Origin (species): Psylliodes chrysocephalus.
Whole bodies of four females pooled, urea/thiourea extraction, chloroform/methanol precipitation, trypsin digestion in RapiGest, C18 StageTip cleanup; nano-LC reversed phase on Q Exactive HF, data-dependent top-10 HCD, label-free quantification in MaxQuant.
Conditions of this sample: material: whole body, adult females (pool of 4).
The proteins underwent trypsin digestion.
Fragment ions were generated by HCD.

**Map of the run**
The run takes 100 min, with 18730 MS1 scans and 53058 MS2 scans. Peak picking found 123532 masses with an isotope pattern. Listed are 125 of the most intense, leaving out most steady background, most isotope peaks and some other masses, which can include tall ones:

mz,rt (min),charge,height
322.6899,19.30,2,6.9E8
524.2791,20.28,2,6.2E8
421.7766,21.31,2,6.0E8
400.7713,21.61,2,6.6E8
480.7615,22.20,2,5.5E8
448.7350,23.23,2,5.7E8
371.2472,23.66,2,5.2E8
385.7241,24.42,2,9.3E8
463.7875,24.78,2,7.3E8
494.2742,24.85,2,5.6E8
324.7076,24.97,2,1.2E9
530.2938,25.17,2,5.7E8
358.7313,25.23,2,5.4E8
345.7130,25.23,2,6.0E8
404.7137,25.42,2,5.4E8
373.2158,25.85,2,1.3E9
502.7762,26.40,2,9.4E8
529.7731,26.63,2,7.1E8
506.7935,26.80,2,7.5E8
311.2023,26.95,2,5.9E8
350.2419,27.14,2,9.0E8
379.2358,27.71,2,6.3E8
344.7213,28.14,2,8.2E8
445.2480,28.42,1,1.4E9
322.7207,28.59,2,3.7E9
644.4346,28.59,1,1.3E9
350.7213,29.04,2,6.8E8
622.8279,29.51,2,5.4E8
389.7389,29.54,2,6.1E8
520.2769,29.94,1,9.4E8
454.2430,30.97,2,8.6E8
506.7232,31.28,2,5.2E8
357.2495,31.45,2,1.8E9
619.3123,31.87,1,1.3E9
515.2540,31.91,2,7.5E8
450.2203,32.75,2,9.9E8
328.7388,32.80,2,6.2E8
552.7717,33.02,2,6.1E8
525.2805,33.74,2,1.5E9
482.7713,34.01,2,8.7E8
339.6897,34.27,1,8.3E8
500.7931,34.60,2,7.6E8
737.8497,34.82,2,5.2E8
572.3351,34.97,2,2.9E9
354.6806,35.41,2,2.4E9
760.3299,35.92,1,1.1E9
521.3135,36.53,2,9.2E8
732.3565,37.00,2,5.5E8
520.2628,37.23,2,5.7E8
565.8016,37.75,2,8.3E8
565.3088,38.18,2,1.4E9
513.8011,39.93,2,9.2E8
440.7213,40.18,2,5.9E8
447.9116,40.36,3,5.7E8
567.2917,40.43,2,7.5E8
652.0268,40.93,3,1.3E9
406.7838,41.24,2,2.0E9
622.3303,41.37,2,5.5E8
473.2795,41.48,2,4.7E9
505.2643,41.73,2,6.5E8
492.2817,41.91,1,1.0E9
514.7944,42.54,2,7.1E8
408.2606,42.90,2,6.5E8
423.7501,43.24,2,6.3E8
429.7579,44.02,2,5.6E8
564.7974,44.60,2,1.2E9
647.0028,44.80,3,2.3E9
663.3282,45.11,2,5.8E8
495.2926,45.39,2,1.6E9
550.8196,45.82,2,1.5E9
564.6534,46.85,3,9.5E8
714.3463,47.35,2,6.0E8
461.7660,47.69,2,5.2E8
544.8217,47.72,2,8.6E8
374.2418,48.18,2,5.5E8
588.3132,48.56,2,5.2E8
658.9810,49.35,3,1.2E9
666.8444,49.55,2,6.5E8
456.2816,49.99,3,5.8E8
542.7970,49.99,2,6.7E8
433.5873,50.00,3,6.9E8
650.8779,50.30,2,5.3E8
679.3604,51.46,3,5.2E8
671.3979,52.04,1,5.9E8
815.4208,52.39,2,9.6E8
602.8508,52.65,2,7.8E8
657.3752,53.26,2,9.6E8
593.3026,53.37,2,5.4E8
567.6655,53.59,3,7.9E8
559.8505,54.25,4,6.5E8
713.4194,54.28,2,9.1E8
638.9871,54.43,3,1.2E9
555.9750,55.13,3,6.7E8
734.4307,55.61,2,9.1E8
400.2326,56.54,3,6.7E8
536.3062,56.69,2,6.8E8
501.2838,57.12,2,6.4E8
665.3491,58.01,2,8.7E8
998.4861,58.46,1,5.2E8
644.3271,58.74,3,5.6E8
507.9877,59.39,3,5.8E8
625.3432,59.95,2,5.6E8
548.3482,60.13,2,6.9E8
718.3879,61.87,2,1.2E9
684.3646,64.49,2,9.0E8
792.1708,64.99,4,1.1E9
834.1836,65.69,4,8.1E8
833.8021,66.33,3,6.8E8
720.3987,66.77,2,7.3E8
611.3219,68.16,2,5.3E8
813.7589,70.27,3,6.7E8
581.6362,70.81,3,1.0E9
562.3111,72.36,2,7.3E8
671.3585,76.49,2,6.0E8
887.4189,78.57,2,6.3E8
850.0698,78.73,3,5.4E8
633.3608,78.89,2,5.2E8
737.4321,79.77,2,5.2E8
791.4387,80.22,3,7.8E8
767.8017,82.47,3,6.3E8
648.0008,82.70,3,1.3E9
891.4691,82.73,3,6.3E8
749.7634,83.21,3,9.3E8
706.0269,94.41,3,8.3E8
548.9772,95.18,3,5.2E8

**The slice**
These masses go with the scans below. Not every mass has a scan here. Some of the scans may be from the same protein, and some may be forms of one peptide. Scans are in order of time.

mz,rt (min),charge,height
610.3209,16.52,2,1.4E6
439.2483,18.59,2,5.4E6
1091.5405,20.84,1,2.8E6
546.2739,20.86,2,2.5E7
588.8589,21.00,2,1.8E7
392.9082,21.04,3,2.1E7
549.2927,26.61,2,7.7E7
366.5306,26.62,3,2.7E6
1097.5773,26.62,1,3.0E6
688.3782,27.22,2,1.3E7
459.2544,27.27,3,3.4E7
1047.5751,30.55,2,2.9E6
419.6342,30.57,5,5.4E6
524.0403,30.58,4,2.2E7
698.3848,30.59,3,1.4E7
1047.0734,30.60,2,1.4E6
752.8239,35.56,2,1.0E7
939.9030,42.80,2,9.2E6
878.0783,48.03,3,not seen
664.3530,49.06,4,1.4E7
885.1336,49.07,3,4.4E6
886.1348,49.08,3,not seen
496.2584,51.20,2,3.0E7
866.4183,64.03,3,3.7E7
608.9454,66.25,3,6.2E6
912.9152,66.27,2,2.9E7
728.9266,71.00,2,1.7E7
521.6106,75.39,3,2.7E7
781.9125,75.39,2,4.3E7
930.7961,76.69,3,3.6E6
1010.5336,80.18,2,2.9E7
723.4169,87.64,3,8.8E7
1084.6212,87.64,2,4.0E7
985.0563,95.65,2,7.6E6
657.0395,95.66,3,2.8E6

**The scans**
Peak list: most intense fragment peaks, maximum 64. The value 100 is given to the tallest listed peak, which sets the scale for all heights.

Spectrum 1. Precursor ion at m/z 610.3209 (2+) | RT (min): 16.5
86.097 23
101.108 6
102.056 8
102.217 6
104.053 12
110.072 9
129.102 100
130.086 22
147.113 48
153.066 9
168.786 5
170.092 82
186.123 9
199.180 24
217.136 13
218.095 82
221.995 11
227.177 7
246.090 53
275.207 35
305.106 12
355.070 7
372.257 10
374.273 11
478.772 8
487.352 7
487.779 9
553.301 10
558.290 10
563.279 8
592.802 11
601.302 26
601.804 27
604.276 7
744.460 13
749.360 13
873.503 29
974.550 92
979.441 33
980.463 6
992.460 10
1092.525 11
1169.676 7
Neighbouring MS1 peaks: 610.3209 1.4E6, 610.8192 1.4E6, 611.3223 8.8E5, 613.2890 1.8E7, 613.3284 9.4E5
Putative IDs:
* NMTEEQIVKK | near certain
Peaks accounted for: 86.097 (immonium L/I), 101.108 (immonium K), 102.056 (immonium E), 104.053 (immonium M), 129.102 (y1-18), 130.086 (y1-17), 147.113 (y1), 218.095 (a2), 246.090 (b2), 275.207 (y2), 374.273 (y3), 478.772 (y8-18^2+), 487.779 (y8^2+), 553.301 (y9^2+), 601.804 (p-17^2+), 744.460 (y6), 873.503 (y7), 974.550 (y8)

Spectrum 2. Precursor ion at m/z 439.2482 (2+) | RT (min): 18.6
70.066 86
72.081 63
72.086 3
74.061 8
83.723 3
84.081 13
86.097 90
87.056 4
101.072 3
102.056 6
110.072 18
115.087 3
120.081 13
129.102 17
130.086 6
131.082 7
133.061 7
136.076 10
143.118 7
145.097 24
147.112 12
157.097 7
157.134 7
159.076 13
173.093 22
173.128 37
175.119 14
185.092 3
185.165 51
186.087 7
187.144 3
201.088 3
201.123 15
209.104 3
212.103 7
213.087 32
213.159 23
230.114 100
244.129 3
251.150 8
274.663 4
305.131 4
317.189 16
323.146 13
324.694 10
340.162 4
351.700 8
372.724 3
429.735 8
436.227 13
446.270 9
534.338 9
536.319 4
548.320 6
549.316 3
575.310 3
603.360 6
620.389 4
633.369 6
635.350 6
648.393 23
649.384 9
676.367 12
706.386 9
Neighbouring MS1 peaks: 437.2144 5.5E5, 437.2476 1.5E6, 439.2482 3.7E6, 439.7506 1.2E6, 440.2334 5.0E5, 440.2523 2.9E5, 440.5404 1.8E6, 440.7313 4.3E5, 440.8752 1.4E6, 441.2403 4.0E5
Putative IDs:
* VLIHANPN | very likely
Peaks accounted for: 70.066 (immonium P), 72.081 (immonium V), 86.097 (immonium L/I), 87.056 (immonium N), 110.072 (immonium H), 133.061 (y1), 185.165 (a2), 186.087 (int(AN)), 209.104 (int(HA)), 212.103 (y2-18), 213.087 (y2-17), 213.159 (b2), 230.114 (y2), 251.150 (int(IH)), 323.146 (int(HAN)), 324.694 (b6^2+), 436.227 (int(IHAN)), 534.338 (b5)

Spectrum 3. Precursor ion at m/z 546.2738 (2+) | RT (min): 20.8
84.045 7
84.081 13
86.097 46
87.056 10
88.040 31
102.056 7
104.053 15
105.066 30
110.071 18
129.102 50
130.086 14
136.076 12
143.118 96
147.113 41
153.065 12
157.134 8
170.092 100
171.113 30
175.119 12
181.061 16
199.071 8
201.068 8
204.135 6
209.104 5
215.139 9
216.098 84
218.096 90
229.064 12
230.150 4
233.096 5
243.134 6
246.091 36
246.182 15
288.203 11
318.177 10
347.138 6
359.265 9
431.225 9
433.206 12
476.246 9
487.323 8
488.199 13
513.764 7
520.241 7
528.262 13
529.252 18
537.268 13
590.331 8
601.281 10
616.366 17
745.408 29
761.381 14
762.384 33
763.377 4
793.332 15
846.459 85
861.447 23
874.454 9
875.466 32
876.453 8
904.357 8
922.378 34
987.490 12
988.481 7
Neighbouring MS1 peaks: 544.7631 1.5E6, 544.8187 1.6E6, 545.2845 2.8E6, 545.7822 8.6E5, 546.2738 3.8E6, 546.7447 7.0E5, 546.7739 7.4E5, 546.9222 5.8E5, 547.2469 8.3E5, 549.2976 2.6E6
Against scan 1, the neutral mass is about 128.09 Da lighter. Shared peaks include that scan's b2 and y1. Moved by the same mass: scan 1's y3 to 246.182 (y2 here), y6 to 616.366 (y5 here), y7 to 745.408 (y6 here), y8 to 846.459 (y7 here).
Putative IDs:
* NMTEEQIVK | near certain
Peaks accounted for: 84.045 (immonium E-18), 84.081 (immonium K-17), 86.097 (immonium L/I), 87.056 (a1), 102.056 (immonium E), 104.053 (immonium M), 129.102 (y1-18), 130.086 (y1-17), 147.113 (y1), 218.096 (a2), 229.064 (b2-17), 246.091 (b2), 246.182 (y2), 347.138 (b3), 359.265 (y3), 487.323 (y4), 488.199 (int(TEEQ)), 537.268 (p-18^2+), 616.366 (y5), 745.408 (y6), 846.459 (y7)

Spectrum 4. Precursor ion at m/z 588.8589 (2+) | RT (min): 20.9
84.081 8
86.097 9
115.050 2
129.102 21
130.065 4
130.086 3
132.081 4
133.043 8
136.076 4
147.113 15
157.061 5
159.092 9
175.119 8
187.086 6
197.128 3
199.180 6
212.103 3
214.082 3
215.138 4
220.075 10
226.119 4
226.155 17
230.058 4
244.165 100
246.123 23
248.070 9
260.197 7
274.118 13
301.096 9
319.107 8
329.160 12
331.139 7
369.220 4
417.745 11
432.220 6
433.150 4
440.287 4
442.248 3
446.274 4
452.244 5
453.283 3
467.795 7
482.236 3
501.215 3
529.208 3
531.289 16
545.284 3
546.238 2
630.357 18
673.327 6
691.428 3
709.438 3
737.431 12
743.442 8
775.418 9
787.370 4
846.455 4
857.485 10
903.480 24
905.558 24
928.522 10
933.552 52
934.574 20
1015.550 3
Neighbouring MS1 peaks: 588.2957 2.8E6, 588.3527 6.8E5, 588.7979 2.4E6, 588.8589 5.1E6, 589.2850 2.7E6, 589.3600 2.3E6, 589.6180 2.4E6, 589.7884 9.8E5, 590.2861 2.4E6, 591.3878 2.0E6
Putative IDs:
* LEQRPIPVPK | very likely
Peaks accounted for: 84.081 (immonium K-17), 86.097 (immonium L/I), 129.102 (y1-18), 130.086 (y1-17), 147.113 (y1), 215.138 (a2), 226.155 (y2-18), 244.165 (y2), 369.220 (b6^2+), 417.745 (b7^2+), 440.287 (y4), 467.795 (y8^2+), 709.438 (a6), 737.431 (b6), 905.558 (a8), 933.552 (b8), 934.574 (y8)
Looks chimeric with: C(cam)SANLVVQER [z=2] - 175.119 (y1), 248.070 (b2), 319.107 (b3), 432.220 (y3), 433.150 (b4), 531.289 (y4), 630.357 (y5), 743.442 (y6), 857.485 (y7), 928.522 (y8), 1015.550 (y9)

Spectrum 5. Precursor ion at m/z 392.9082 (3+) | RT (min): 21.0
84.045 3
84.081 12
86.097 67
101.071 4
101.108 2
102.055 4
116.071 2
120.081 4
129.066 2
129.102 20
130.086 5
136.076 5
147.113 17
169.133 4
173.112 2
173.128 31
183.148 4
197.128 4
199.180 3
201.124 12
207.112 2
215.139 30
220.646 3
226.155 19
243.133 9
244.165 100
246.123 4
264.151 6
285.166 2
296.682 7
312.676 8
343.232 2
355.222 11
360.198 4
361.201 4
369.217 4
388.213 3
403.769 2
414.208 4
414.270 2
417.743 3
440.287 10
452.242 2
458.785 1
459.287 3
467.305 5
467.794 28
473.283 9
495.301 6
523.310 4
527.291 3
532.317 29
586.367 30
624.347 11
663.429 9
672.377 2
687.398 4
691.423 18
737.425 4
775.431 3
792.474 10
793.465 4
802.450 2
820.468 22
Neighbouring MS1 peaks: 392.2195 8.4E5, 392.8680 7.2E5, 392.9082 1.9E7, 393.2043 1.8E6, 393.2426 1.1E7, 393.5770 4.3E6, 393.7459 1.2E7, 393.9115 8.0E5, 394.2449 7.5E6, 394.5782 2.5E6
Same neutral mass as scan 4, at another charge and at about the same time. The peaks in common include scan 4's b6, b6^2+, b7^2+, y1, y2, y4 and y8^2+.
Putative IDs:
* LEQRPIPVPK | near certain
Peaks accounted for: 84.045 (immonium E-18), 84.081 (immonium K-17), 86.097 (immonium L/I), 101.071 (immonium Q), 101.108 (immonium K), 102.055 (immonium E), 129.102 (y1-18), 130.086 (y1-17), 147.113 (y1), 169.133 (int(PV-28)), 197.128 (int(PV)), 215.139 (a2), 220.646 (y4^2+), 226.155 (y2-18), 243.133 (b2), 244.165 (y2), 264.151 (b4^2+), 285.166 (int(QR)), 312.676 (b5^2+), 343.232 (y3), 369.217 (b6^2+), 403.769 (y7^2+), 414.208 (int(EQR)), 417.743 (b7^2+), 440.287 (y4), 459.287 (y8-17^2+), 467.794 (y8^2+), 495.301 (int(QRPI)), 523.310 (y9-18^2+), 527.291 (b4), 532.317 (y9^2+), 624.347 (b5), 737.425 (b6)

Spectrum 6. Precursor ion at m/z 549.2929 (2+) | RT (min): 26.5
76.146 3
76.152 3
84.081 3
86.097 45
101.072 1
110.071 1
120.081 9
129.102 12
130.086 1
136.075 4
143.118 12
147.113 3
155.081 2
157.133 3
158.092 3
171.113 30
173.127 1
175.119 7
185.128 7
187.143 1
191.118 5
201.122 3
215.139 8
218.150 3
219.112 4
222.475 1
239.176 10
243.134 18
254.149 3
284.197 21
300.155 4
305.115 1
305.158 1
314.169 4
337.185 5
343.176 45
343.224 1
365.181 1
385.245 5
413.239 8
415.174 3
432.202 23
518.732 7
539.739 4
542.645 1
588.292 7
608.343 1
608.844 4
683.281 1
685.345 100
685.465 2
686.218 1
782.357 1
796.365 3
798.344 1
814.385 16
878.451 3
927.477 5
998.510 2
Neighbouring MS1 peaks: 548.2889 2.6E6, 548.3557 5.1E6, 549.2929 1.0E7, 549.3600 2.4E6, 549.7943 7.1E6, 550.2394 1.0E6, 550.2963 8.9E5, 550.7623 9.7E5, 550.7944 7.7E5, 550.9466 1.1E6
Putative IDs:
* VAIEPGVPC(cam)R | near certain
Peaks accounted for: 86.097 (immonium L/I), 143.118 (a2), 155.081 (int(PG)), 157.133 (int(AI-28)), 158.092 (y1-17), 171.113 (b2), 175.119 (y1), 185.128 (int(AI)), 215.139 (int(IE-28)), 243.134 (int(IE)), 254.149 (int(PGV)), 284.197 (b3), 314.169 (int(AIE)), 343.176 (y6^2+), 385.245 (a4), 413.239 (b4), 415.174 (y3-17), 432.202 (y3), 588.292 (y5), 685.345 (y6), 814.385 (y7), 927.477 (y8), 998.510 (y9)

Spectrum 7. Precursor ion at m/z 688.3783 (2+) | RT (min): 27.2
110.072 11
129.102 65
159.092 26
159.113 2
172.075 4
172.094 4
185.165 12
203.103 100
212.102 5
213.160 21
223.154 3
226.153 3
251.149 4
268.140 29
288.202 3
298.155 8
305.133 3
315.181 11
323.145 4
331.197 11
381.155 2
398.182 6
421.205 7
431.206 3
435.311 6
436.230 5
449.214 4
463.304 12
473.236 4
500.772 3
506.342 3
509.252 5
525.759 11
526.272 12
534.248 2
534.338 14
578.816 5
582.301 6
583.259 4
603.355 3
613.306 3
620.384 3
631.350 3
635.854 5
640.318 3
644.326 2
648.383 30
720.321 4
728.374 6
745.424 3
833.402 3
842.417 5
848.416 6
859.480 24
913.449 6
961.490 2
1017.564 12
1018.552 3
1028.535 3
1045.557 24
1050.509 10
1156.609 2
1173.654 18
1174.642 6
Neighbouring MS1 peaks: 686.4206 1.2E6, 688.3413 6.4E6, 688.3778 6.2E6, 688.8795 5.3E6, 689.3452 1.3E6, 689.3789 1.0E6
Against scan 2, the neutral mass is about 498.26 Da heavier. Shared peaks include scan 2's b2 and b5. Shifted by that mass: scan 2's y2 to 728.374 (y6 here).
Putative IDs:
* VLIHANPNWKPS | near certain
Peaks accounted for: 110.072 (immonium H), 159.092 (immonium W), 185.165 (a2), 203.103 (y2), 212.102 (int(NP)), 213.160 (b2), 223.154 (int(IH-28)), 226.153 (int(KP)), 251.149 (int(IH)), 315.181 (int(WK)), 323.145 (int(HAN)), 331.197 (y3), 398.182 (int(PNW)), 435.311 (a4), 436.230 (int(IHAN)), 463.304 (b4), 506.342 (a5), 525.759 (y9^2+), 534.338 (b5), 578.816 (b10-17^2+), 582.301 (y10^2+), 613.306 (y5-18), 620.384 (a6), 631.350 (b6-17), 635.854 (b11^2+), 648.383 (b6), 728.374 (y6), 842.417 (y7), 859.480 (b8), 913.449 (y8), 1017.564 (a9), 1028.535 (b9-17), 1045.557 (b9), 1050.509 (y9), 1173.654 (b10)

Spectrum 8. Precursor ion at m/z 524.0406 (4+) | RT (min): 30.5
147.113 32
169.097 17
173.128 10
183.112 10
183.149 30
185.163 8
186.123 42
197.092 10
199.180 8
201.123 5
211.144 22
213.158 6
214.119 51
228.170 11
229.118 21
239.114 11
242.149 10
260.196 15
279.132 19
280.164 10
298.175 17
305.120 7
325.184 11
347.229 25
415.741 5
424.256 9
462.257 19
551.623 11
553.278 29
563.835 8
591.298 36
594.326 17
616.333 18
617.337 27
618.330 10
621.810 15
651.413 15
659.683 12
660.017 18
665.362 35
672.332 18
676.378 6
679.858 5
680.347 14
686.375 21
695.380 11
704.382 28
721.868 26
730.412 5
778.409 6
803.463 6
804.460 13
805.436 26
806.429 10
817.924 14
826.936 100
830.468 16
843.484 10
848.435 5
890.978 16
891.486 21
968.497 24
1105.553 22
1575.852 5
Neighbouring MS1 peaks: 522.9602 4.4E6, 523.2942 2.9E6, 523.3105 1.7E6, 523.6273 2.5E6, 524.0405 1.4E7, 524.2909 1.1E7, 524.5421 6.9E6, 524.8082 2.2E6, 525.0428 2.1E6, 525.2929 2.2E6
Putative IDs:
* VNVKPLVTHHYTLEDSLK | near certain
Peaks accounted for: 147.113 (y1), 173.128 (int(VT-28)), 183.112 (int(VT-18)), 183.149 (int(PL-28)), 185.163 (int(LV-28)), 186.123 (a2), 197.092 (b2-17), 201.123 (int(VT)), 211.144 (int(PL)), 213.158 (int(LV)), 214.119 (b2), 228.170 (int(VK)), 239.114 (int(TH)), 260.196 (y2), 347.229 (y3), 424.256 (b4-17), 462.257 (y4), 551.623 (y14^3+), 553.278 (y9^2+), 591.298 (y5), 594.326 (y15^3+), 621.810 (y10^2+), 651.413 (b6), 665.362 (y17^3+), 672.332 (y11^2+), 686.375 (y6-18), 695.380 (b12^2+), 704.382 (y6), 721.868 (y12^2+), 778.409 (y13^2+), 805.436 (y7), 817.924 (y14-18^2+), 826.936 (y14^2+), 890.978 (y15^2+), 891.486 (y15^2+ isotope), 968.497 (y8), 1105.553 (y9)

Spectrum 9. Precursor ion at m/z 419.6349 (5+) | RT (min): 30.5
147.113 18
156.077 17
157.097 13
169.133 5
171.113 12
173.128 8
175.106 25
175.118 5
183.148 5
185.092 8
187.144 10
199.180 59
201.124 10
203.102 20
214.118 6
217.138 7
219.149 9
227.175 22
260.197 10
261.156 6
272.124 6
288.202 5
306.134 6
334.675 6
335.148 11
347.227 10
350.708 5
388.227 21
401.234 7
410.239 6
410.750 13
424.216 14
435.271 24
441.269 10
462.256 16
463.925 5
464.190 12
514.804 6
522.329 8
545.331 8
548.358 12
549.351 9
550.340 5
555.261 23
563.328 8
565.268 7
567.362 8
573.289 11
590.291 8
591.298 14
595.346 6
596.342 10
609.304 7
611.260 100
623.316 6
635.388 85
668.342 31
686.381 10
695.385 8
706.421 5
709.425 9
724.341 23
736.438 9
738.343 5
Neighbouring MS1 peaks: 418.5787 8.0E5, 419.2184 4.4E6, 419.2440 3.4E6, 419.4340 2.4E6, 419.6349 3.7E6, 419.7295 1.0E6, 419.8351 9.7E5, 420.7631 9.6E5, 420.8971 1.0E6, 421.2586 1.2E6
Putative IDs:
* VNVKPLVTHHYTLEDSLK at M+1 | very likely
Peaks accounted for: 147.113 (y1), 214.118 (b2), 260.197 (y2), 261.156 (b5-17^2+), 347.227 (y3), 462.256 (y4), 463.925 (b12^3+), 563.328 (b10^2+), 573.289 (y5-18), 591.298 (y5), 695.385 (b12^2+)

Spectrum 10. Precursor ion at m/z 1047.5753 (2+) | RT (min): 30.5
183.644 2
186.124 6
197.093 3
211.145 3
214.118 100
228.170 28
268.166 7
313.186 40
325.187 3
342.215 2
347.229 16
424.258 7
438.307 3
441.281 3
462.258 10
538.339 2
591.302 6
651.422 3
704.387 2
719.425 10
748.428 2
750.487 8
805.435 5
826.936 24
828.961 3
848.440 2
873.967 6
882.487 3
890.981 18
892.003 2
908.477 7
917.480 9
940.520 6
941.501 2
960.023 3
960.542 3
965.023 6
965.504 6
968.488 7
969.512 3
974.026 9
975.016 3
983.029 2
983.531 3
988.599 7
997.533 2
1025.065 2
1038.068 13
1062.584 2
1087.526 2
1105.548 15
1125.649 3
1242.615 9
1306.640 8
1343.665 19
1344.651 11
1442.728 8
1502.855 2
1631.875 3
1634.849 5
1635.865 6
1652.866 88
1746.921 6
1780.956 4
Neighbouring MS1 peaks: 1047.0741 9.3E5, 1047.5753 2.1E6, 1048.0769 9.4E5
Putative IDs:
* VNVKPLVTHHYTLEDSLK at M+1 | near certain
Peaks accounted for: 186.124 (a2), 197.093 (b2-17), 211.145 (int(PL)), 214.118 (b2), 228.170 (int(VK)), 313.186 (b3), 342.215 (int(NVK)), 347.229 (y3), 424.258 (b4-17), 438.307 (int(VKPL)), 441.281 (b4), 462.258 (y4), 538.339 (b5), 591.302 (y5), 651.422 (b6), 704.387 (y6), 750.487 (b7), 805.435 (y7), 826.936 (y14^2+), 873.967 (b15^2+), 882.487 (y15-17^2+), 890.981 (y15^2+), 908.477 (b16-18^2+), 917.480 (b16^2+), 940.520 (y16^2+), 965.023 (b17-18^2+), 965.504 (b17-17^2+), 968.488 (y8), 974.026 (b17^2+), 988.599 (b9), 997.533 (y17^2+), 1038.068 (p-18^2+), 1087.526 (y9-18), 1105.548 (y9), 1125.649 (b10), 1242.615 (y10), 1343.665 (y11), 1442.728 (y12), 1502.855 (b13), 1631.875 (b14), 1634.849 (y14-18), 1635.865 (y14-17), 1652.866 (y14), 1746.921 (b15), 1780.956 (y15)

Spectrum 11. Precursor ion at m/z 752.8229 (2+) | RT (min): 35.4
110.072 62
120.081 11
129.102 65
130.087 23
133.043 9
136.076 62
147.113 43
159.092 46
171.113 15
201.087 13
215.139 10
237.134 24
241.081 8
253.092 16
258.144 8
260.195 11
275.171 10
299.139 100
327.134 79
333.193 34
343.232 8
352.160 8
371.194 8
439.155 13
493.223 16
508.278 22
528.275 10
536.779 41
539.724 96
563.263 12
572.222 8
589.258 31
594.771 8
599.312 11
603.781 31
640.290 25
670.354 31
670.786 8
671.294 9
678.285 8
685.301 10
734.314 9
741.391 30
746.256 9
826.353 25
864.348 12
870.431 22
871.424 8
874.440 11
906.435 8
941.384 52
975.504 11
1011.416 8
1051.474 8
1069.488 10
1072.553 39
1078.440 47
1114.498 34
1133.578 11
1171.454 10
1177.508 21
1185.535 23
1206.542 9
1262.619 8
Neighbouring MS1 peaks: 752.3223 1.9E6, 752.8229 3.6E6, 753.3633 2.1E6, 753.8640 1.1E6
Putative IDs:
* YYVHDADFC(cam)WK at M+1 | near certain
Peaks accounted for: 110.072 (immonium H), 120.081 (immonium F), 129.102 (y1-18), 130.087 (y1-17), 133.043 (immonium C(cam)), 136.076 (immonium Y), 147.113 (y1), 159.092 (immonium W), 237.134 (int(VH)), 253.092 (int(HD)), 299.139 (a2), 327.134 (b2), 333.193 (y2), 352.160 (int(VHD)), 439.155 (int(HDAD)), 493.223 (y3), 539.724 (y8^2+), 563.263 (b4), 589.258 (y9^2+), 640.290 (y4), 670.786 (y10^2+), 678.285 (b5), 826.353 (y6), 864.348 (b7), 941.384 (y7), 1011.416 (b8), 1078.440 (y8), 1171.454 (b9), 1177.508 (y9)

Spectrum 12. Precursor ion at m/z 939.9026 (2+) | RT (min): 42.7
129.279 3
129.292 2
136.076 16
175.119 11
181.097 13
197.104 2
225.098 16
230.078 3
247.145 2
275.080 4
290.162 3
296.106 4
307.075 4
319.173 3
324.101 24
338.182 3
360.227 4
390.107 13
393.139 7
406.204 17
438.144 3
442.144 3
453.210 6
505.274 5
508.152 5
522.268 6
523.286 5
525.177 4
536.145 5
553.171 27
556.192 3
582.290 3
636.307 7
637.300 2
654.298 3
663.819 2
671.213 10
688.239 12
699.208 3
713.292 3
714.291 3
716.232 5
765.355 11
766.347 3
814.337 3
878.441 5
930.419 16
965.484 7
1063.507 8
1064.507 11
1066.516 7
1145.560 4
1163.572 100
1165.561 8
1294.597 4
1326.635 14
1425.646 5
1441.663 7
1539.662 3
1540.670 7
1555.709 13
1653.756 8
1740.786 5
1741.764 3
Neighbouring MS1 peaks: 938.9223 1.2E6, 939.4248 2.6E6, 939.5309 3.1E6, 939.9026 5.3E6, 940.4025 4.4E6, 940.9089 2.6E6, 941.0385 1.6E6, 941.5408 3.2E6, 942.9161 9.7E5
Putative IDs:
* YC(cam)NDYPTSIEMVSSGR | near certain
Peaks accounted for: 136.076 (immonium Y), 175.119 (y1), 230.078 (int(ND)), 275.080 (int(C(cam)N)), 296.106 (a2), 319.173 (y3), 324.101 (b2), 390.107 (int(C(cam)ND)), 393.139 (int(NDY)), 406.204 (y4), 438.144 (b3), 505.274 (y5), 525.177 (a4), 536.145 (b4-17), 553.171 (b4), 582.290 (y11^2+), 636.307 (y6), 663.819 (y12^2+), 688.239 (a5), 699.208 (b5-17), 716.232 (b5), 765.355 (y7), 878.441 (y8), 1066.516 (y10), 1145.560 (y11-18), 1163.572 (y11), 1326.635 (y12), 1441.663 (y13), 1555.709 (y14)

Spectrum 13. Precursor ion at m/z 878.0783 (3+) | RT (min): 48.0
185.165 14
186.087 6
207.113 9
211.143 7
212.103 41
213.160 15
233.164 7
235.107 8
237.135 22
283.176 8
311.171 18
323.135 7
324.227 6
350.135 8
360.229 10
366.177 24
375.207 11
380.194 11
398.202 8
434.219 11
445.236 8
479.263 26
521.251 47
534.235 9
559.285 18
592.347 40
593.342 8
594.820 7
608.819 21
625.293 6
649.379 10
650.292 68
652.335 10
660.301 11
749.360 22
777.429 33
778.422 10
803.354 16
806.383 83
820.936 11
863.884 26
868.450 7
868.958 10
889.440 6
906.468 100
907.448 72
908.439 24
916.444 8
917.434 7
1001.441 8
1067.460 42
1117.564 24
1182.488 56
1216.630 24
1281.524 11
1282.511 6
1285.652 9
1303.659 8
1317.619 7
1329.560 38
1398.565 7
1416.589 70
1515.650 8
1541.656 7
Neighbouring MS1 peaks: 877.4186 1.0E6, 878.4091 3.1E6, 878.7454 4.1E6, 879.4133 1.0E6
Putative IDs:
* VHELLGQEPNVSFDC(cam)TGVESC(cam)VR | near certain
Peaks accounted for: 186.087 (int(GQ)), 207.113 (int(SF-28)), 212.103 (int(PN)), 235.107 (int(SF)), 237.135 (b2), 311.171 (int(PNV)), 350.135 (int(SFD)), 366.177 (b3), 380.194 (int(HEL)), 398.202 (int(PNVS)), 434.219 (y3), 479.263 (b4), 521.251 (y4), 534.235 (y9^2+), 559.285 (b10^2+), 592.347 (b5), 608.819 (b11^2+), 650.292 (y5), 652.335 (b12^2+), 660.301 (int(PNVSFD)), 749.360 (y6), 777.429 (b7), 806.383 (y7), 863.884 (y15^2+), 889.440 (b8-17), 906.468 (b8), 1067.460 (y9), 1117.564 (b10), 1182.488 (y10), 1216.630 (b11), 1285.652 (b12-18), 1303.659 (b12), 1329.560 (y11), 1398.565 (y12-18), 1416.589 (y12), 1515.650 (y13)

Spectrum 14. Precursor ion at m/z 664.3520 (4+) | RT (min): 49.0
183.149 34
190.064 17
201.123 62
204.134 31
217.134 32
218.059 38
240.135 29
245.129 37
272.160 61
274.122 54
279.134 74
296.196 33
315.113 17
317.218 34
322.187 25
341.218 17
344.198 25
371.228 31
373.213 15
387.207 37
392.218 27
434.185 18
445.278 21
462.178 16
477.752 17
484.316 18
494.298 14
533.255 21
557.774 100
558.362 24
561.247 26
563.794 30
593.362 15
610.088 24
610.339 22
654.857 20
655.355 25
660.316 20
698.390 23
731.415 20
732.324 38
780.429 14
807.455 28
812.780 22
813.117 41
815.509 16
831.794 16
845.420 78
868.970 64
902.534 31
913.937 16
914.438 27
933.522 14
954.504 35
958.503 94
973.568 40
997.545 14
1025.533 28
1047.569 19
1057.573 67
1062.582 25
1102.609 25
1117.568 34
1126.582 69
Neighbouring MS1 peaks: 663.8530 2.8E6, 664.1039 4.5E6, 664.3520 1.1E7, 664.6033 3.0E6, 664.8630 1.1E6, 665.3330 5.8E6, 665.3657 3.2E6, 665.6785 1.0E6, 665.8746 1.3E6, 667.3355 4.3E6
Putative IDs:
* C(cam)GPFVVEKPMVIGHEASGTVIQLGK at M+1 | near certain
Peaks accounted for: 190.064 (a2), 204.134 (y2), 218.059 (b2), 315.113 (b3), 317.218 (y3), 341.218 (int(VIQ)), 344.198 (int(PFV)), 371.228 (y7-17^2+), 434.185 (a4), 445.278 (y4), 462.178 (b4), 533.255 (a5), 558.362 (y5), 561.247 (b5), 660.316 (b6), 698.390 (y20^3+), 731.415 (y21^3+), 780.429 (y22^3+), 812.780 (y23^3+), 813.117 (y23^3+ isotope), 815.509 (y8), 831.794 (y24^3+), 868.970 (y17^2+), 902.534 (y9), 973.568 (y10), 997.545 (y19^2+), 1102.609 (y11)

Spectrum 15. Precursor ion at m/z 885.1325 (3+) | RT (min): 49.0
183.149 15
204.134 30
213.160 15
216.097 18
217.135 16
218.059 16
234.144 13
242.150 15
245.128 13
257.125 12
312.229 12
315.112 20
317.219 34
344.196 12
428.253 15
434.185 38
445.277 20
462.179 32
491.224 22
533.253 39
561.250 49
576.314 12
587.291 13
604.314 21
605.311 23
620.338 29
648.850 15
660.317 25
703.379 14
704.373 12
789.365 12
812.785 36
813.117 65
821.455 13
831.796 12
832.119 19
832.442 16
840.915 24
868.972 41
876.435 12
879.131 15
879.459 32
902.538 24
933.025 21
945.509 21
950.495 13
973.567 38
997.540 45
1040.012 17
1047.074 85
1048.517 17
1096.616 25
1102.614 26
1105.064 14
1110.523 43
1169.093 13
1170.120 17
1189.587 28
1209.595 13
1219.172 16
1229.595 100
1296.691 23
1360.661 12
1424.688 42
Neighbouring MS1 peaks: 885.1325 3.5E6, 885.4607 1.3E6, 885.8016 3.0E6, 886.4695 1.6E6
Putative IDs:
* C(cam)GPFVVEKPMVIGHEASGTVIQLGK | near certain
Peaks accounted for: 204.134 (y2), 213.160 (int(VI)), 216.097 (int(ASG)), 217.135 (int(PF-28)), 218.059 (b2), 242.150 (int(IQ)), 245.128 (int(PF)), 315.112 (b3), 317.219 (y3), 344.196 (int(PFV)), 428.253 (y4-17), 434.185 (a4), 445.277 (y4), 462.179 (b4), 533.253 (a5), 561.250 (b5), 620.338 (y12^2+), 648.850 (y13^2+), 660.317 (b6), 789.365 (b7), 812.785 (y23^3+), 813.117 (y23^3+ isotope), 840.915 (b15^2+), 868.972 (y17^2+), 876.435 (b16^2+), 879.131 (p-18^3+), 879.459 (p-17^3+), 902.538 (y9), 933.025 (y18^2+), 973.567 (y10), 997.540 (y19^2+), 1040.012 (b20-17^2+), 1047.074 (y20^2+), 1048.517 (b20^2+), 1096.616 (y21^2+), 1102.614 (y11), 1105.064 (b21^2+), 1169.093 (b22^2+), 1296.691 (y13)

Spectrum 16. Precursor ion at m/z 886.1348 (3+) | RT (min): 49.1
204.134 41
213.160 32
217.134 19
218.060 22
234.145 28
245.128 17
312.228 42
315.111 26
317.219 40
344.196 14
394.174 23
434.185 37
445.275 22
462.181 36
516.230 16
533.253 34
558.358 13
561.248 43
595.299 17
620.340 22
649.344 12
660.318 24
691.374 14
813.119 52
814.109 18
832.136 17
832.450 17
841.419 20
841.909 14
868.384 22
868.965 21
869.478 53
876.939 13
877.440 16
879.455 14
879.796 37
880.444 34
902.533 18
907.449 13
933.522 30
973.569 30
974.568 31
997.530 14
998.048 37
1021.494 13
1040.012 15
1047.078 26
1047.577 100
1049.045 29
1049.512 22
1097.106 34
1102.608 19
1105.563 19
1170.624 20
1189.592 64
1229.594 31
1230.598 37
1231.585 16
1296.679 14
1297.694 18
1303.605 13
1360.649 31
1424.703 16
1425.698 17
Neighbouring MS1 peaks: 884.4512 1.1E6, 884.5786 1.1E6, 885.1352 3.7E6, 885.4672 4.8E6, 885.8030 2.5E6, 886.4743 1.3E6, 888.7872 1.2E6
Putative IDs:
* C(cam)GPFVVEKPMVIGHEASGTVIQLGK at M+3 | near certain
Peaks accounted for: 204.134 (y2), 218.060 (b2), 315.111 (b3), 317.219 (y3), 344.196 (int(PFV)), 434.185 (a4), 445.275 (y4), 462.181 (b4), 533.253 (a5), 558.358 (y5), 561.248 (b5), 620.340 (y12^2+), 660.318 (b6), 868.965 (y17^2+), 879.455 (p-17^3+), 879.796 (p-17^3+ isotope), 902.533 (y9), 973.569 (y10), 974.568 (y10 isotope), 997.530 (y19^2+), 1040.012 (b20-17^2+), 1047.078 (y20^2+), 1047.577 (y20^2+ isotope), 1102.608 (y11), 1296.679 (y13)

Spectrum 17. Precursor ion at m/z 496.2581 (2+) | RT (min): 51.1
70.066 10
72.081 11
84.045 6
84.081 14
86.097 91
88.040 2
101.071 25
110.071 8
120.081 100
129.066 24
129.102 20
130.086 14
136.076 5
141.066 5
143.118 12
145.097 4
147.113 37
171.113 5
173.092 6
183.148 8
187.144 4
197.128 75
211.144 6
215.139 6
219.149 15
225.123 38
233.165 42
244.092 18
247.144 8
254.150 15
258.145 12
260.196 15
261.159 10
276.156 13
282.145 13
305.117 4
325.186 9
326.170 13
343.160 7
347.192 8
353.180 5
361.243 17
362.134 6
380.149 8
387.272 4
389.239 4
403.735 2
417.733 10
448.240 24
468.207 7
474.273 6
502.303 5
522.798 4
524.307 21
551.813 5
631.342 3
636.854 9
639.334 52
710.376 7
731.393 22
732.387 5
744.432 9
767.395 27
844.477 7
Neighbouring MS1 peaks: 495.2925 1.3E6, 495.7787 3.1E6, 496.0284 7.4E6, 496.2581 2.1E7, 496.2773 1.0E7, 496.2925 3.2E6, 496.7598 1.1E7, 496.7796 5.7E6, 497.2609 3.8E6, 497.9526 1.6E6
Putative IDs:
* (pyro)-QLGADYTLK | near certain
Peaks accounted for: 84.045 (a1), 84.081 (immonium K-17), 86.097 (immonium L/I), 88.040 (immonium D), 101.071 (immonium Q), 129.066 (int(GA)), 129.102 (y1-18), 130.086 (y1-17), 136.076 (immonium Y), 143.118 (int(LG-28)), 147.113 (y1), 171.113 (int(LG)), 187.144 (int(TL-28)), 197.128 (a2), 215.139 (int(TL)), 225.123 (b2), 244.092 (int(GAD)), 254.150 (a3), 260.196 (y2), 282.145 (b3), 325.186 (a4), 353.180 (b4), 361.243 (y3), 468.207 (b5), 524.307 (y4), 639.334 (y5), 710.376 (y6), 767.395 (y7)

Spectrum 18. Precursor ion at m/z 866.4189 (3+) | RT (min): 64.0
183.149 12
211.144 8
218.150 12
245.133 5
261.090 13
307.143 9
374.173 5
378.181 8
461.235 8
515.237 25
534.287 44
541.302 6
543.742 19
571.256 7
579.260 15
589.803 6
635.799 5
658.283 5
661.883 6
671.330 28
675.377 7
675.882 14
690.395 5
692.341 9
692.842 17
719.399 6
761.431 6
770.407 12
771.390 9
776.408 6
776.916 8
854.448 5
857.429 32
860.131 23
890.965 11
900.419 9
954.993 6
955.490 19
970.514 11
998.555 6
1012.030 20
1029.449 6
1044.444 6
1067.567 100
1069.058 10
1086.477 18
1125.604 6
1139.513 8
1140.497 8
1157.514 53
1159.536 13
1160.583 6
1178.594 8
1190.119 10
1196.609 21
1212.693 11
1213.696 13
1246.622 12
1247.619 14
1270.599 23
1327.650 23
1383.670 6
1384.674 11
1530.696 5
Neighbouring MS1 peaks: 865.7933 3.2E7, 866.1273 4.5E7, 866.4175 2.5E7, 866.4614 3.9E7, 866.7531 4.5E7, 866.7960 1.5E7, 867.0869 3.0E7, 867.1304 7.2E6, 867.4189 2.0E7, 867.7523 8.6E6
Putative IDs:
* LPDNMSLEEGAIMEPLSVGVHAC(cam)K | very likely
* PLDNMSLEEGAIMEPLSVGVHAC(cam)K | long shot
Two adjacent residues could be the other way round.
Peaks accounted for (best match): 183.149 (a2), 211.144 (b2), 245.133 (int(IM)), 261.090 (int(ME)), 307.143 (y2), 374.173 (int(IME)), 378.181 (y3), 515.237 (y4), 534.287 (y10^2+), 571.256 (b5), 589.803 (y11-18^2+), 658.283 (b6), 671.330 (y6), 857.429 (y8), 900.419 (b8), 970.514 (y9), 1029.449 (b9), 1067.567 (y10), 1086.477 (b10), 1139.513 (b11-18), 1140.497 (b11-17), 1157.514 (b11), 1178.594 (y11-18), 1196.609 (y11), 1270.599 (b12), 1327.650 (y12)
Looks chimeric with: RKLETELQTLHSDLDELLNEAK [z=3] - 218.150 (y2), 461.235 (y4), 1212.693 (b10), 1246.622 (y11), 1383.670 (y12)

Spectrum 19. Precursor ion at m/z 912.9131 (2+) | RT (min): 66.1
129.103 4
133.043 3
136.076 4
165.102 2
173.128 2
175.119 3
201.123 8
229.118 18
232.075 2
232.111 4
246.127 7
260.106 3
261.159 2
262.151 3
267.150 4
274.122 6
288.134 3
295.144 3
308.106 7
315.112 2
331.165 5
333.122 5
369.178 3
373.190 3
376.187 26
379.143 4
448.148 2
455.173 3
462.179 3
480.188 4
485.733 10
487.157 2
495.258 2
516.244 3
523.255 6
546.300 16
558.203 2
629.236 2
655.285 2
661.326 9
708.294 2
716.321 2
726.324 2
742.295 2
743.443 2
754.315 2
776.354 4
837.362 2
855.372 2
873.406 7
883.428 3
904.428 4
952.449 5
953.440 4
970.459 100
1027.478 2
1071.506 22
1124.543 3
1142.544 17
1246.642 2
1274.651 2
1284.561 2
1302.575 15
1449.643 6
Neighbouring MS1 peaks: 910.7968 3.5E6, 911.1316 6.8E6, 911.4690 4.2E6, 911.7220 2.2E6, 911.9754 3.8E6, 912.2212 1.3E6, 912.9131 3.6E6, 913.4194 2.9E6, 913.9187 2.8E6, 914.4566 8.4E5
Putative IDs:
* DLFFC(cam)ATPPDDGNLSR | near certain
Peaks accounted for: 133.043 (immonium C(cam)), 175.119 (y1), 201.123 (a2), 229.118 (b2), 232.075 (int(C(cam)A)), 261.159 (int(LF)), 262.151 (y2), 267.150 (int(FF-28)), 295.144 (int(FF)), 308.106 (int(FC(cam))), 315.112 (int(C(cam)AT-18)), 333.122 (int(C(cam)AT)), 376.187 (b3), 379.143 (int(FC(cam)A)), 455.173 (int(FFC(cam))), 480.188 (int(FC(cam)AT)), 485.733 (y9^2+), 495.258 (a4), 523.255 (b4), 546.300 (y5), 661.326 (y6), 716.321 (y13-18^2+), 776.354 (y7), 837.362 (b7-18), 855.372 (b7), 873.406 (y8), 952.449 (y9-18), 953.440 (y9-17), 970.459 (y9), 1071.506 (y10), 1124.543 (y11-18), 1142.544 (y11), 1284.561 (y12-18), 1302.575 (y12), 1449.643 (y13)

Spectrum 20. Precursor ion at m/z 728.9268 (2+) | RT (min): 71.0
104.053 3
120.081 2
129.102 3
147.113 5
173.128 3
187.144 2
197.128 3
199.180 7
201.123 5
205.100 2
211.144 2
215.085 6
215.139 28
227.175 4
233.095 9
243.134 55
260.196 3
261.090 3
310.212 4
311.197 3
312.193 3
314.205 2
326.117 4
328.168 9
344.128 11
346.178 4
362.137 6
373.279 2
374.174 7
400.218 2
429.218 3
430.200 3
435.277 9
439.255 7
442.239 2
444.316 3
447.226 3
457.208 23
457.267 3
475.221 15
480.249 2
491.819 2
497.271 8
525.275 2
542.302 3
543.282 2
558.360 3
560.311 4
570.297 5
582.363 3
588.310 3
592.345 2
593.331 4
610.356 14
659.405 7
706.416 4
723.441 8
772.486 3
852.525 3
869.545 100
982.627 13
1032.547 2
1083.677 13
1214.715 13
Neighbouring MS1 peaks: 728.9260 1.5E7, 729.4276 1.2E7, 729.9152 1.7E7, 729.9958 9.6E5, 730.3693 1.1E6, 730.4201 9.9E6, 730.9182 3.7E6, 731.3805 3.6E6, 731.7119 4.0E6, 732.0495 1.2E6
Putative IDs:
* IEMTLPLTNALIK | near certain
Peaks accounted for: 104.053 (immonium M), 129.102 (y1-18), 147.113 (y1), 199.180 (int(LI-28)), 205.100 (int(MT-28)), 211.144 (int(LP)), 215.085 (int(MT-18)), 215.139 (a2), 227.175 (int(LI)), 233.095 (int(MT)), 243.134 (b2), 260.196 (y2), 261.090 (int(EM)), 312.193 (int(TLP)), 344.128 (int(EMT-18)), 346.178 (a3), 362.137 (int(EMT)), 373.279 (y3), 374.174 (b3), 400.218 (int(LTNA)), 435.277 (y8^2+), 444.316 (y4), 447.226 (a4), 457.208 (b4-18), 475.221 (b4), 491.819 (y9^2+), 497.271 (int(PLTNA)), 558.360 (y5), 560.311 (a5), 570.297 (b5-18), 588.310 (b5), 610.356 (int(PLTNAL)), 659.405 (y6), 772.486 (y7), 852.525 (y8-17), 869.545 (y8), 982.627 (y9), 1083.677 (y10), 1214.715 (y11)

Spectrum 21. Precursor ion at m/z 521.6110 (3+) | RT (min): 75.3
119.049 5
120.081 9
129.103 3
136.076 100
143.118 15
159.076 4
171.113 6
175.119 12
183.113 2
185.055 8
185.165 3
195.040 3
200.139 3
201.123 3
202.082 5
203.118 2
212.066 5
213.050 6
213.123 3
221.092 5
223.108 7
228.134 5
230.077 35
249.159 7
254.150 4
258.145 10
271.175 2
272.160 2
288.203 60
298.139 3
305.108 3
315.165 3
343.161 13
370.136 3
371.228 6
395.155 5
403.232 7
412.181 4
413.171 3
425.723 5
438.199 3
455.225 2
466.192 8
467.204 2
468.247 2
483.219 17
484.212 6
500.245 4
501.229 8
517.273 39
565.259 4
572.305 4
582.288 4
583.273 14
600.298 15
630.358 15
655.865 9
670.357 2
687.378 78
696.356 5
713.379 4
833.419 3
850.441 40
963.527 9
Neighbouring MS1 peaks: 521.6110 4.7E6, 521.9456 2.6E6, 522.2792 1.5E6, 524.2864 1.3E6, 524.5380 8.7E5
Putative IDs:
* DNLSAVLYGINDLR | near certain
Peaks accounted for: 136.076 (immonium Y), 143.118 (int(AV-28)), 159.076 (int(SA)), 171.113 (int(AV)), 175.119 (y1), 183.113 (int(LS-18)), 200.139 (int(NL-28)), 201.123 (int(LS)), 202.082 (a2), 212.066 (b2-18), 213.050 (b2-17), 221.092 (int(YG)), 228.134 (int(NL)), 230.077 (b2), 254.150 (int(LSA-18)), 258.145 (int(SAV)), 271.175 (y2-17), 272.160 (int(LSA)), 288.203 (y2), 315.165 (a3), 343.161 (b3), 371.228 (int(LSAV)), 403.232 (y3), 412.181 (b4-18), 413.171 (b4-17), 425.723 (y7^2+), 483.219 (b5-18), 500.245 (y4-17), 501.229 (b5), 517.273 (y4), 572.305 (a6), 582.288 (b6-18), 583.273 (b6-17), 600.298 (b6), 630.358 (y5), 670.357 (y6-17), 687.378 (y6), 696.356 (b7-17), 713.379 (b7), 833.419 (y7-17), 850.441 (y7), 963.527 (y8)

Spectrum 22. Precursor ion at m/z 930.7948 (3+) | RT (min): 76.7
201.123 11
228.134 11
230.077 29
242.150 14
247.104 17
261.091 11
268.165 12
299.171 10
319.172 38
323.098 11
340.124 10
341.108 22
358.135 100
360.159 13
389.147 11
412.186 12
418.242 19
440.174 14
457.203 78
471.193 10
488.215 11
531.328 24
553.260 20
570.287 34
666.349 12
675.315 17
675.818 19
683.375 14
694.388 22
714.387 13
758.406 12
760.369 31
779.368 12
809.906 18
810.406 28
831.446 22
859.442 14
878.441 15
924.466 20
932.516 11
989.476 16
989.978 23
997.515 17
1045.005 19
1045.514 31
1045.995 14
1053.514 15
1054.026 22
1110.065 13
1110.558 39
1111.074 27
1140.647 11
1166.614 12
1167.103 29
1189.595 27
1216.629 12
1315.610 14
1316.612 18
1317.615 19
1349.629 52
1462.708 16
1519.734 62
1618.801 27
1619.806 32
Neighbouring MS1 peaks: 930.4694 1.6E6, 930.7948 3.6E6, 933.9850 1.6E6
Putative IDs:
* DNQVLLQMEVVGIC(cam)GSDVHYLVSGR at M+2 | toss-up
* DNQVLLQ(deam)MEVVGIC(cam)GSDVHYLVSGR at M+1 | toss-up
The extra dalton could be deamidation or an isotope peak.
Peaks accounted for (best match): 228.134 (int(QV)), 230.077 (b2), 242.150 (int(LQ)), 261.091 (int(ME)), 319.172 (y3), 340.124 (b3-18), 341.108 (b3-17), 358.135 (b3), 360.159 (int(MEV)), 389.147 (int(QME)), 418.242 (y4), 440.174 (b4-17), 457.203 (b4), 488.215 (int(QMEV)), 531.328 (y5), 553.260 (b5-17), 570.287 (b5), 666.349 (b6-17), 675.315 (y12^2+), 675.818 (y12^2+ isotope), 683.375 (b6), 694.388 (y6), 760.369 (y14^2+), 809.906 (y15^2+), 810.406 (y15^2+ isotope), 831.446 (y7), 859.442 (y16^2+), 989.476 (y18^2+), 989.978 (y18^2+ isotope), 1045.005 (y19-17^2+), 1045.514 (y19-17^2+ isotope), 1053.514 (y19^2+), 1189.595 (y11), 1349.629 (y12), 1462.708 (y13), 1519.734 (y14), 1618.801 (y15), 1619.806 (y15 isotope)

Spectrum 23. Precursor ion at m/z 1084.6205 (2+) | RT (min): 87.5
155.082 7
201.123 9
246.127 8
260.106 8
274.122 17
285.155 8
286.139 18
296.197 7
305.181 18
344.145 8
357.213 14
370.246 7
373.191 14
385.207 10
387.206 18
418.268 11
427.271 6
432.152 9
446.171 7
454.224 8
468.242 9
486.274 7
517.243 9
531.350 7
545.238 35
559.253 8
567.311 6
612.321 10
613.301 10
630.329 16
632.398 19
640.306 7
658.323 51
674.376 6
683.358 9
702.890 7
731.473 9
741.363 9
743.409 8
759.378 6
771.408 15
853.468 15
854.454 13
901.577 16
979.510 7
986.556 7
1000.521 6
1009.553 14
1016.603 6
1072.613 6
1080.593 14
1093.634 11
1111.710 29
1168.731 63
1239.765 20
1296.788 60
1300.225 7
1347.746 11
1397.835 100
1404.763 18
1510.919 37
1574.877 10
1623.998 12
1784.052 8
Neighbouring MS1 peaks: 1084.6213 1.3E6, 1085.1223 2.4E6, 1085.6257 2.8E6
Putative IDs:
* IGDVC(cam)LITGAGPIGLVTLLSAK | near certain
Peaks accounted for: 155.082 (int(GP)), 201.123 (y2-17), 246.127 (int(C(cam)L-28)), 260.106 (int(VC(cam))), 274.122 (int(C(cam)L)), 286.139 (b3), 305.181 (y3), 357.213 (a4), 373.191 (int(VC(cam)L)), 385.207 (b4), 387.206 (int(C(cam)LI)), 418.268 (y4), 432.152 (int(GDVC(cam))), 486.274 (int(VC(cam)LI)), 517.243 (a5), 531.350 (y5), 545.238 (b5), 630.329 (a6), 632.398 (y6), 640.306 (b6-18), 658.323 (b6), 731.473 (y7), 743.409 (a7), 771.408 (b7), 901.577 (y9), 1000.521 (b10), 1111.710 (y11), 1168.731 (y12), 1239.765 (y13), 1296.788 (y14), 1397.835 (y15), 1510.919 (y16), 1623.998 (y17), 1784.052 (y18)

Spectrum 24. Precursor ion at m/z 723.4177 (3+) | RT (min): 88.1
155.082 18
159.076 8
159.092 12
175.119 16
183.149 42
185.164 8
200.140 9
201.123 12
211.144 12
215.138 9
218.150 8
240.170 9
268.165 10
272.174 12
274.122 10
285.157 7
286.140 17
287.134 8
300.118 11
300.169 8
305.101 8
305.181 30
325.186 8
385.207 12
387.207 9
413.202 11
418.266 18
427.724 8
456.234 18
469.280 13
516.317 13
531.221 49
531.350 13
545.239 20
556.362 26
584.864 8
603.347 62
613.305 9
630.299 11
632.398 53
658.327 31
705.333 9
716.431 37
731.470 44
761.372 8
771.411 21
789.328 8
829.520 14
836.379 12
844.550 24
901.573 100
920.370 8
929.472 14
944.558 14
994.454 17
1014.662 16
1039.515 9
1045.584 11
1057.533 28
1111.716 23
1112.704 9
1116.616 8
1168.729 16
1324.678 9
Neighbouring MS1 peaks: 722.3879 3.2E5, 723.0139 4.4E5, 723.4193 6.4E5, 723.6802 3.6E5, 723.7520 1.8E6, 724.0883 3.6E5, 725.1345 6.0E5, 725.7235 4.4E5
The same neutral mass as scan 23, in a different charge state. Recurring here: that scan's y3, y4, y5, y6, y7, y9, y11 and y12.
Putative IDs:
* IGDVC(cam)LITGAGPIGLVTLLSAK | near certain
Peaks accounted for: 155.082 (int(GP)), 159.076 (int(TG)), 183.149 (int(PI-28)), 200.140 (y2-18), 201.123 (y2-17), 211.144 (int(PI)), 215.138 (int(IT)), 218.150 (y2), 268.165 (int(GPI)), 274.122 (int(C(cam)L)), 286.140 (b3), 287.134 (int(TGAG)), 305.181 (y3), 325.186 (int(GPIG)), 385.207 (b4), 387.207 (int(C(cam)LI)), 418.266 (y4), 531.350 (y5), 545.239 (b5), 556.362 (y11^2+), 584.864 (y12^2+), 632.398 (y6), 658.327 (b6), 731.470 (y7), 771.411 (b7), 844.550 (y8), 901.573 (y9), 929.472 (b9), 1014.662 (y10), 1039.515 (b11-18), 1057.533 (b11), 1111.716 (y11), 1168.729 (y12), 1324.678 (b14)

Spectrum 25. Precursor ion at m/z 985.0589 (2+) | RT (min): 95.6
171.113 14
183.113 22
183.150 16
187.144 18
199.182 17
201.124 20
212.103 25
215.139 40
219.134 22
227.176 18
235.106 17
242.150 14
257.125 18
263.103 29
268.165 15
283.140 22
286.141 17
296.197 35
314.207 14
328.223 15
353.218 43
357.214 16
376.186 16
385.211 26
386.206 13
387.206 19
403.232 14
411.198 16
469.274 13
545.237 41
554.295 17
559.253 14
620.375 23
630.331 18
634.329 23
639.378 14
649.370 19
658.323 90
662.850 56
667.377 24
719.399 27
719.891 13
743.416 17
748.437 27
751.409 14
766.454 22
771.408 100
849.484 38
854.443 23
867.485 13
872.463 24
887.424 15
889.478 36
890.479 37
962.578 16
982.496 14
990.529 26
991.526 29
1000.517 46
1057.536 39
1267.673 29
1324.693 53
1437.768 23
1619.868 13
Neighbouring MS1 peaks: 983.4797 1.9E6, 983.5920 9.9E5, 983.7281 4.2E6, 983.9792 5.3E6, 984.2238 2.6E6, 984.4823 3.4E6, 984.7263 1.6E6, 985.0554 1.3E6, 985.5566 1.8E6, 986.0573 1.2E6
Compared with scan 23, this peptide measures about 199.12 Da lighter. Recurring here: that scan's b3, b4, b5, b6, b7 and b10.
Putative IDs:
* IGDVC(cam)LITGAGPIGLVTLLS | near certain
Peaks accounted for: 171.113 (b2), 201.124 (y2-18), 219.134 (y2), 268.165 (int(GPI)), 283.140 (int(GAGP)), 286.141 (b3), 314.207 (y3-18), 328.223 (int(LIT)), 357.214 (a4), 385.211 (b4), 387.206 (int(C(cam)LI)), 545.237 (b5), 630.331 (a6), 658.323 (b6), 743.416 (a7), 771.408 (b7), 854.443 (b8-18), 872.463 (b8), 982.496 (b10-18), 1000.517 (b10), 1057.536 (b11), 1267.673 (b13), 1324.693 (b14), 1437.768 (b15)

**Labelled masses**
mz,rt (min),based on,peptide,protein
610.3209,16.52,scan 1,NMTEEQIVKK,Sorbitol dehydrogenase (A0A9P0CUC1)
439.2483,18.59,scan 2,VLIHANPN,Sorbitol dehydrogenase (A0A9P0CUC1)
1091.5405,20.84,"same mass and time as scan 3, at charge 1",NMTEEQIVK,Sorbitol dehydrogenase (A0A9P0CUC1)
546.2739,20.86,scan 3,NMTEEQIVK,Sorbitol dehydrogenase (A0A9P0CUC1)
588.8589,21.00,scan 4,LEQRPIPVPK,Sorbitol dehydrogenase (A0A9P0CUC1)
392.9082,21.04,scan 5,LEQRPIPVPK,Sorbitol dehydrogenase (A0A9P0CUC1)
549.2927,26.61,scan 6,VAIEPGVPC(cam)R,Sorbitol dehydrogenase (A0A9P0CUC1)
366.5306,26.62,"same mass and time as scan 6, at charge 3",VAIEPGVPC(cam)R,Sorbitol dehydrogenase (A0A9P0CUC1)
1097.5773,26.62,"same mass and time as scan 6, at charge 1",VAIEPGVPC(cam)R,Sorbitol dehydrogenase (A0A9P0CUC1)
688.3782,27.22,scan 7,VLIHANPNWKPS,Sorbitol dehydrogenase (A0A9P0CUC1)
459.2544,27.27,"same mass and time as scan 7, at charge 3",VLIHANPNWKPS,Sorbitol dehydrogenase (A0A9P0CUC1)
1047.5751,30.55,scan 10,VNVKPLVTHHYTLEDSLK at M+1,Sorbitol dehydrogenase (A0A9P0CUC1)
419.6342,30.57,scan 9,VNVKPLVTHHYTLEDSLK at M+1,Sorbitol dehydrogenase (A0A9P0CUC1)
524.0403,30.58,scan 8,VNVKPLVTHHYTLEDSLK,Sorbitol dehydrogenase (A0A9P0CUC1)
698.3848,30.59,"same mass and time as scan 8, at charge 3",VNVKPLVTHHYTLEDSLK,Sorbitol dehydrogenase (A0A9P0CUC1)
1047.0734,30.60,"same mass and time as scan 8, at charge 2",VNVKPLVTHHYTLEDSLK,Sorbitol dehydrogenase (A0A9P0CUC1)
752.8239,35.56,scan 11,YYVHDADFC(cam)WK at M+1,Sorbitol dehydrogenase (A0A9P0CUC1)
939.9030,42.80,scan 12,YC(cam)NDYPTSIEMVSSGR,Sorbitol dehydrogenase (A0A9P0CUC1)
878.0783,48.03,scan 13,VHELLGQEPNVSFDC(cam)TGVESC(cam)VR,Sorbitol dehydrogenase (A0A9P0CUC1)
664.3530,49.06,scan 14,C(cam)GPFVVEKPMVIGHEASGTVIQLGK at M+1,Sorbitol dehydrogenase (A0A9P0CUC1)
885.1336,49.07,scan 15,C(cam)GPFVVEKPMVIGHEASGTVIQLGK,Sorbitol dehydrogenase (A0A9P0CUC1)
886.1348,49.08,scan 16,C(cam)GPFVVEKPMVIGHEASGTVIQLGK at M+3,Sorbitol dehydrogenase (A0A9P0CUC1)
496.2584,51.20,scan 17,(pyro)-QLGADYTLK,Sorbitol dehydrogenase (A0A9P0CUC1)
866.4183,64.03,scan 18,LPDNMSLEEGAIMEPLSVGVHAC(cam)K,Sorbitol dehydrogenase (A0A9P0CUC1)
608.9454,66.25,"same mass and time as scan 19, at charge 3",DLFFC(cam)ATPPDDGNLSR,Sorbitol dehydrogenase (A0A9P0CUC1)
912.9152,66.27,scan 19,DLFFC(cam)ATPPDDGNLSR,Sorbitol dehydrogenase (A0A9P0CUC1)
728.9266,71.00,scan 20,IEMTLPLTNALIK,Sorbitol dehydrogenase (A0A9P0CUC1)
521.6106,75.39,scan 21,DNLSAVLYGINDLR,Sorbitol dehydrogenase (A0A9P0CUC1)
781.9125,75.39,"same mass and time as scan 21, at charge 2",DNLSAVLYGINDLR,Sorbitol dehydrogenase (A0A9P0CUC1)
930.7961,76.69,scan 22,DNQVLLQMEVVGIC(cam)GSDVHYLVSGR at M+2 (uncertain),Sorbitol dehydrogenase (A0A9P0CUC1)
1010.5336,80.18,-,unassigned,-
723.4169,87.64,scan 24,IGDVC(cam)LITGAGPIGLVTLLSAK,Sorbitol dehydrogenase (A0A9P0CUC1)
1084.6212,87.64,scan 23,IGDVC(cam)LITGAGPIGLVTLLSAK,Sorbitol dehydrogenase (A0A9P0CUC1)
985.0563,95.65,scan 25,IGDVC(cam)LITGAGPIGLVTLLS,Sorbitol dehydrogenase (A0A9P0CUC1)
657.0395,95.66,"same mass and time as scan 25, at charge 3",IGDVC(cam)LITGAGPIGLVTLLS,Sorbitol dehydrogenase (A0A9P0CUC1)

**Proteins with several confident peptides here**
- Scans 1, 2, 3, 4, 5, 6, 7, 8, 9, 10, 11, 12, 13, 14, 15, 16, 17, 18, 19, 20, 21, 22, 23, 24 and 25: 19 peptides of Sorbitol dehydrogenase (PSYICH_LOCUS7448, A0A9P0CUC1). These scans cover residues 6-79, 90-99, 114-164, 170-191, 213-221, 225-257, 277-289, 299-332 and 347-358 of its 358 residues.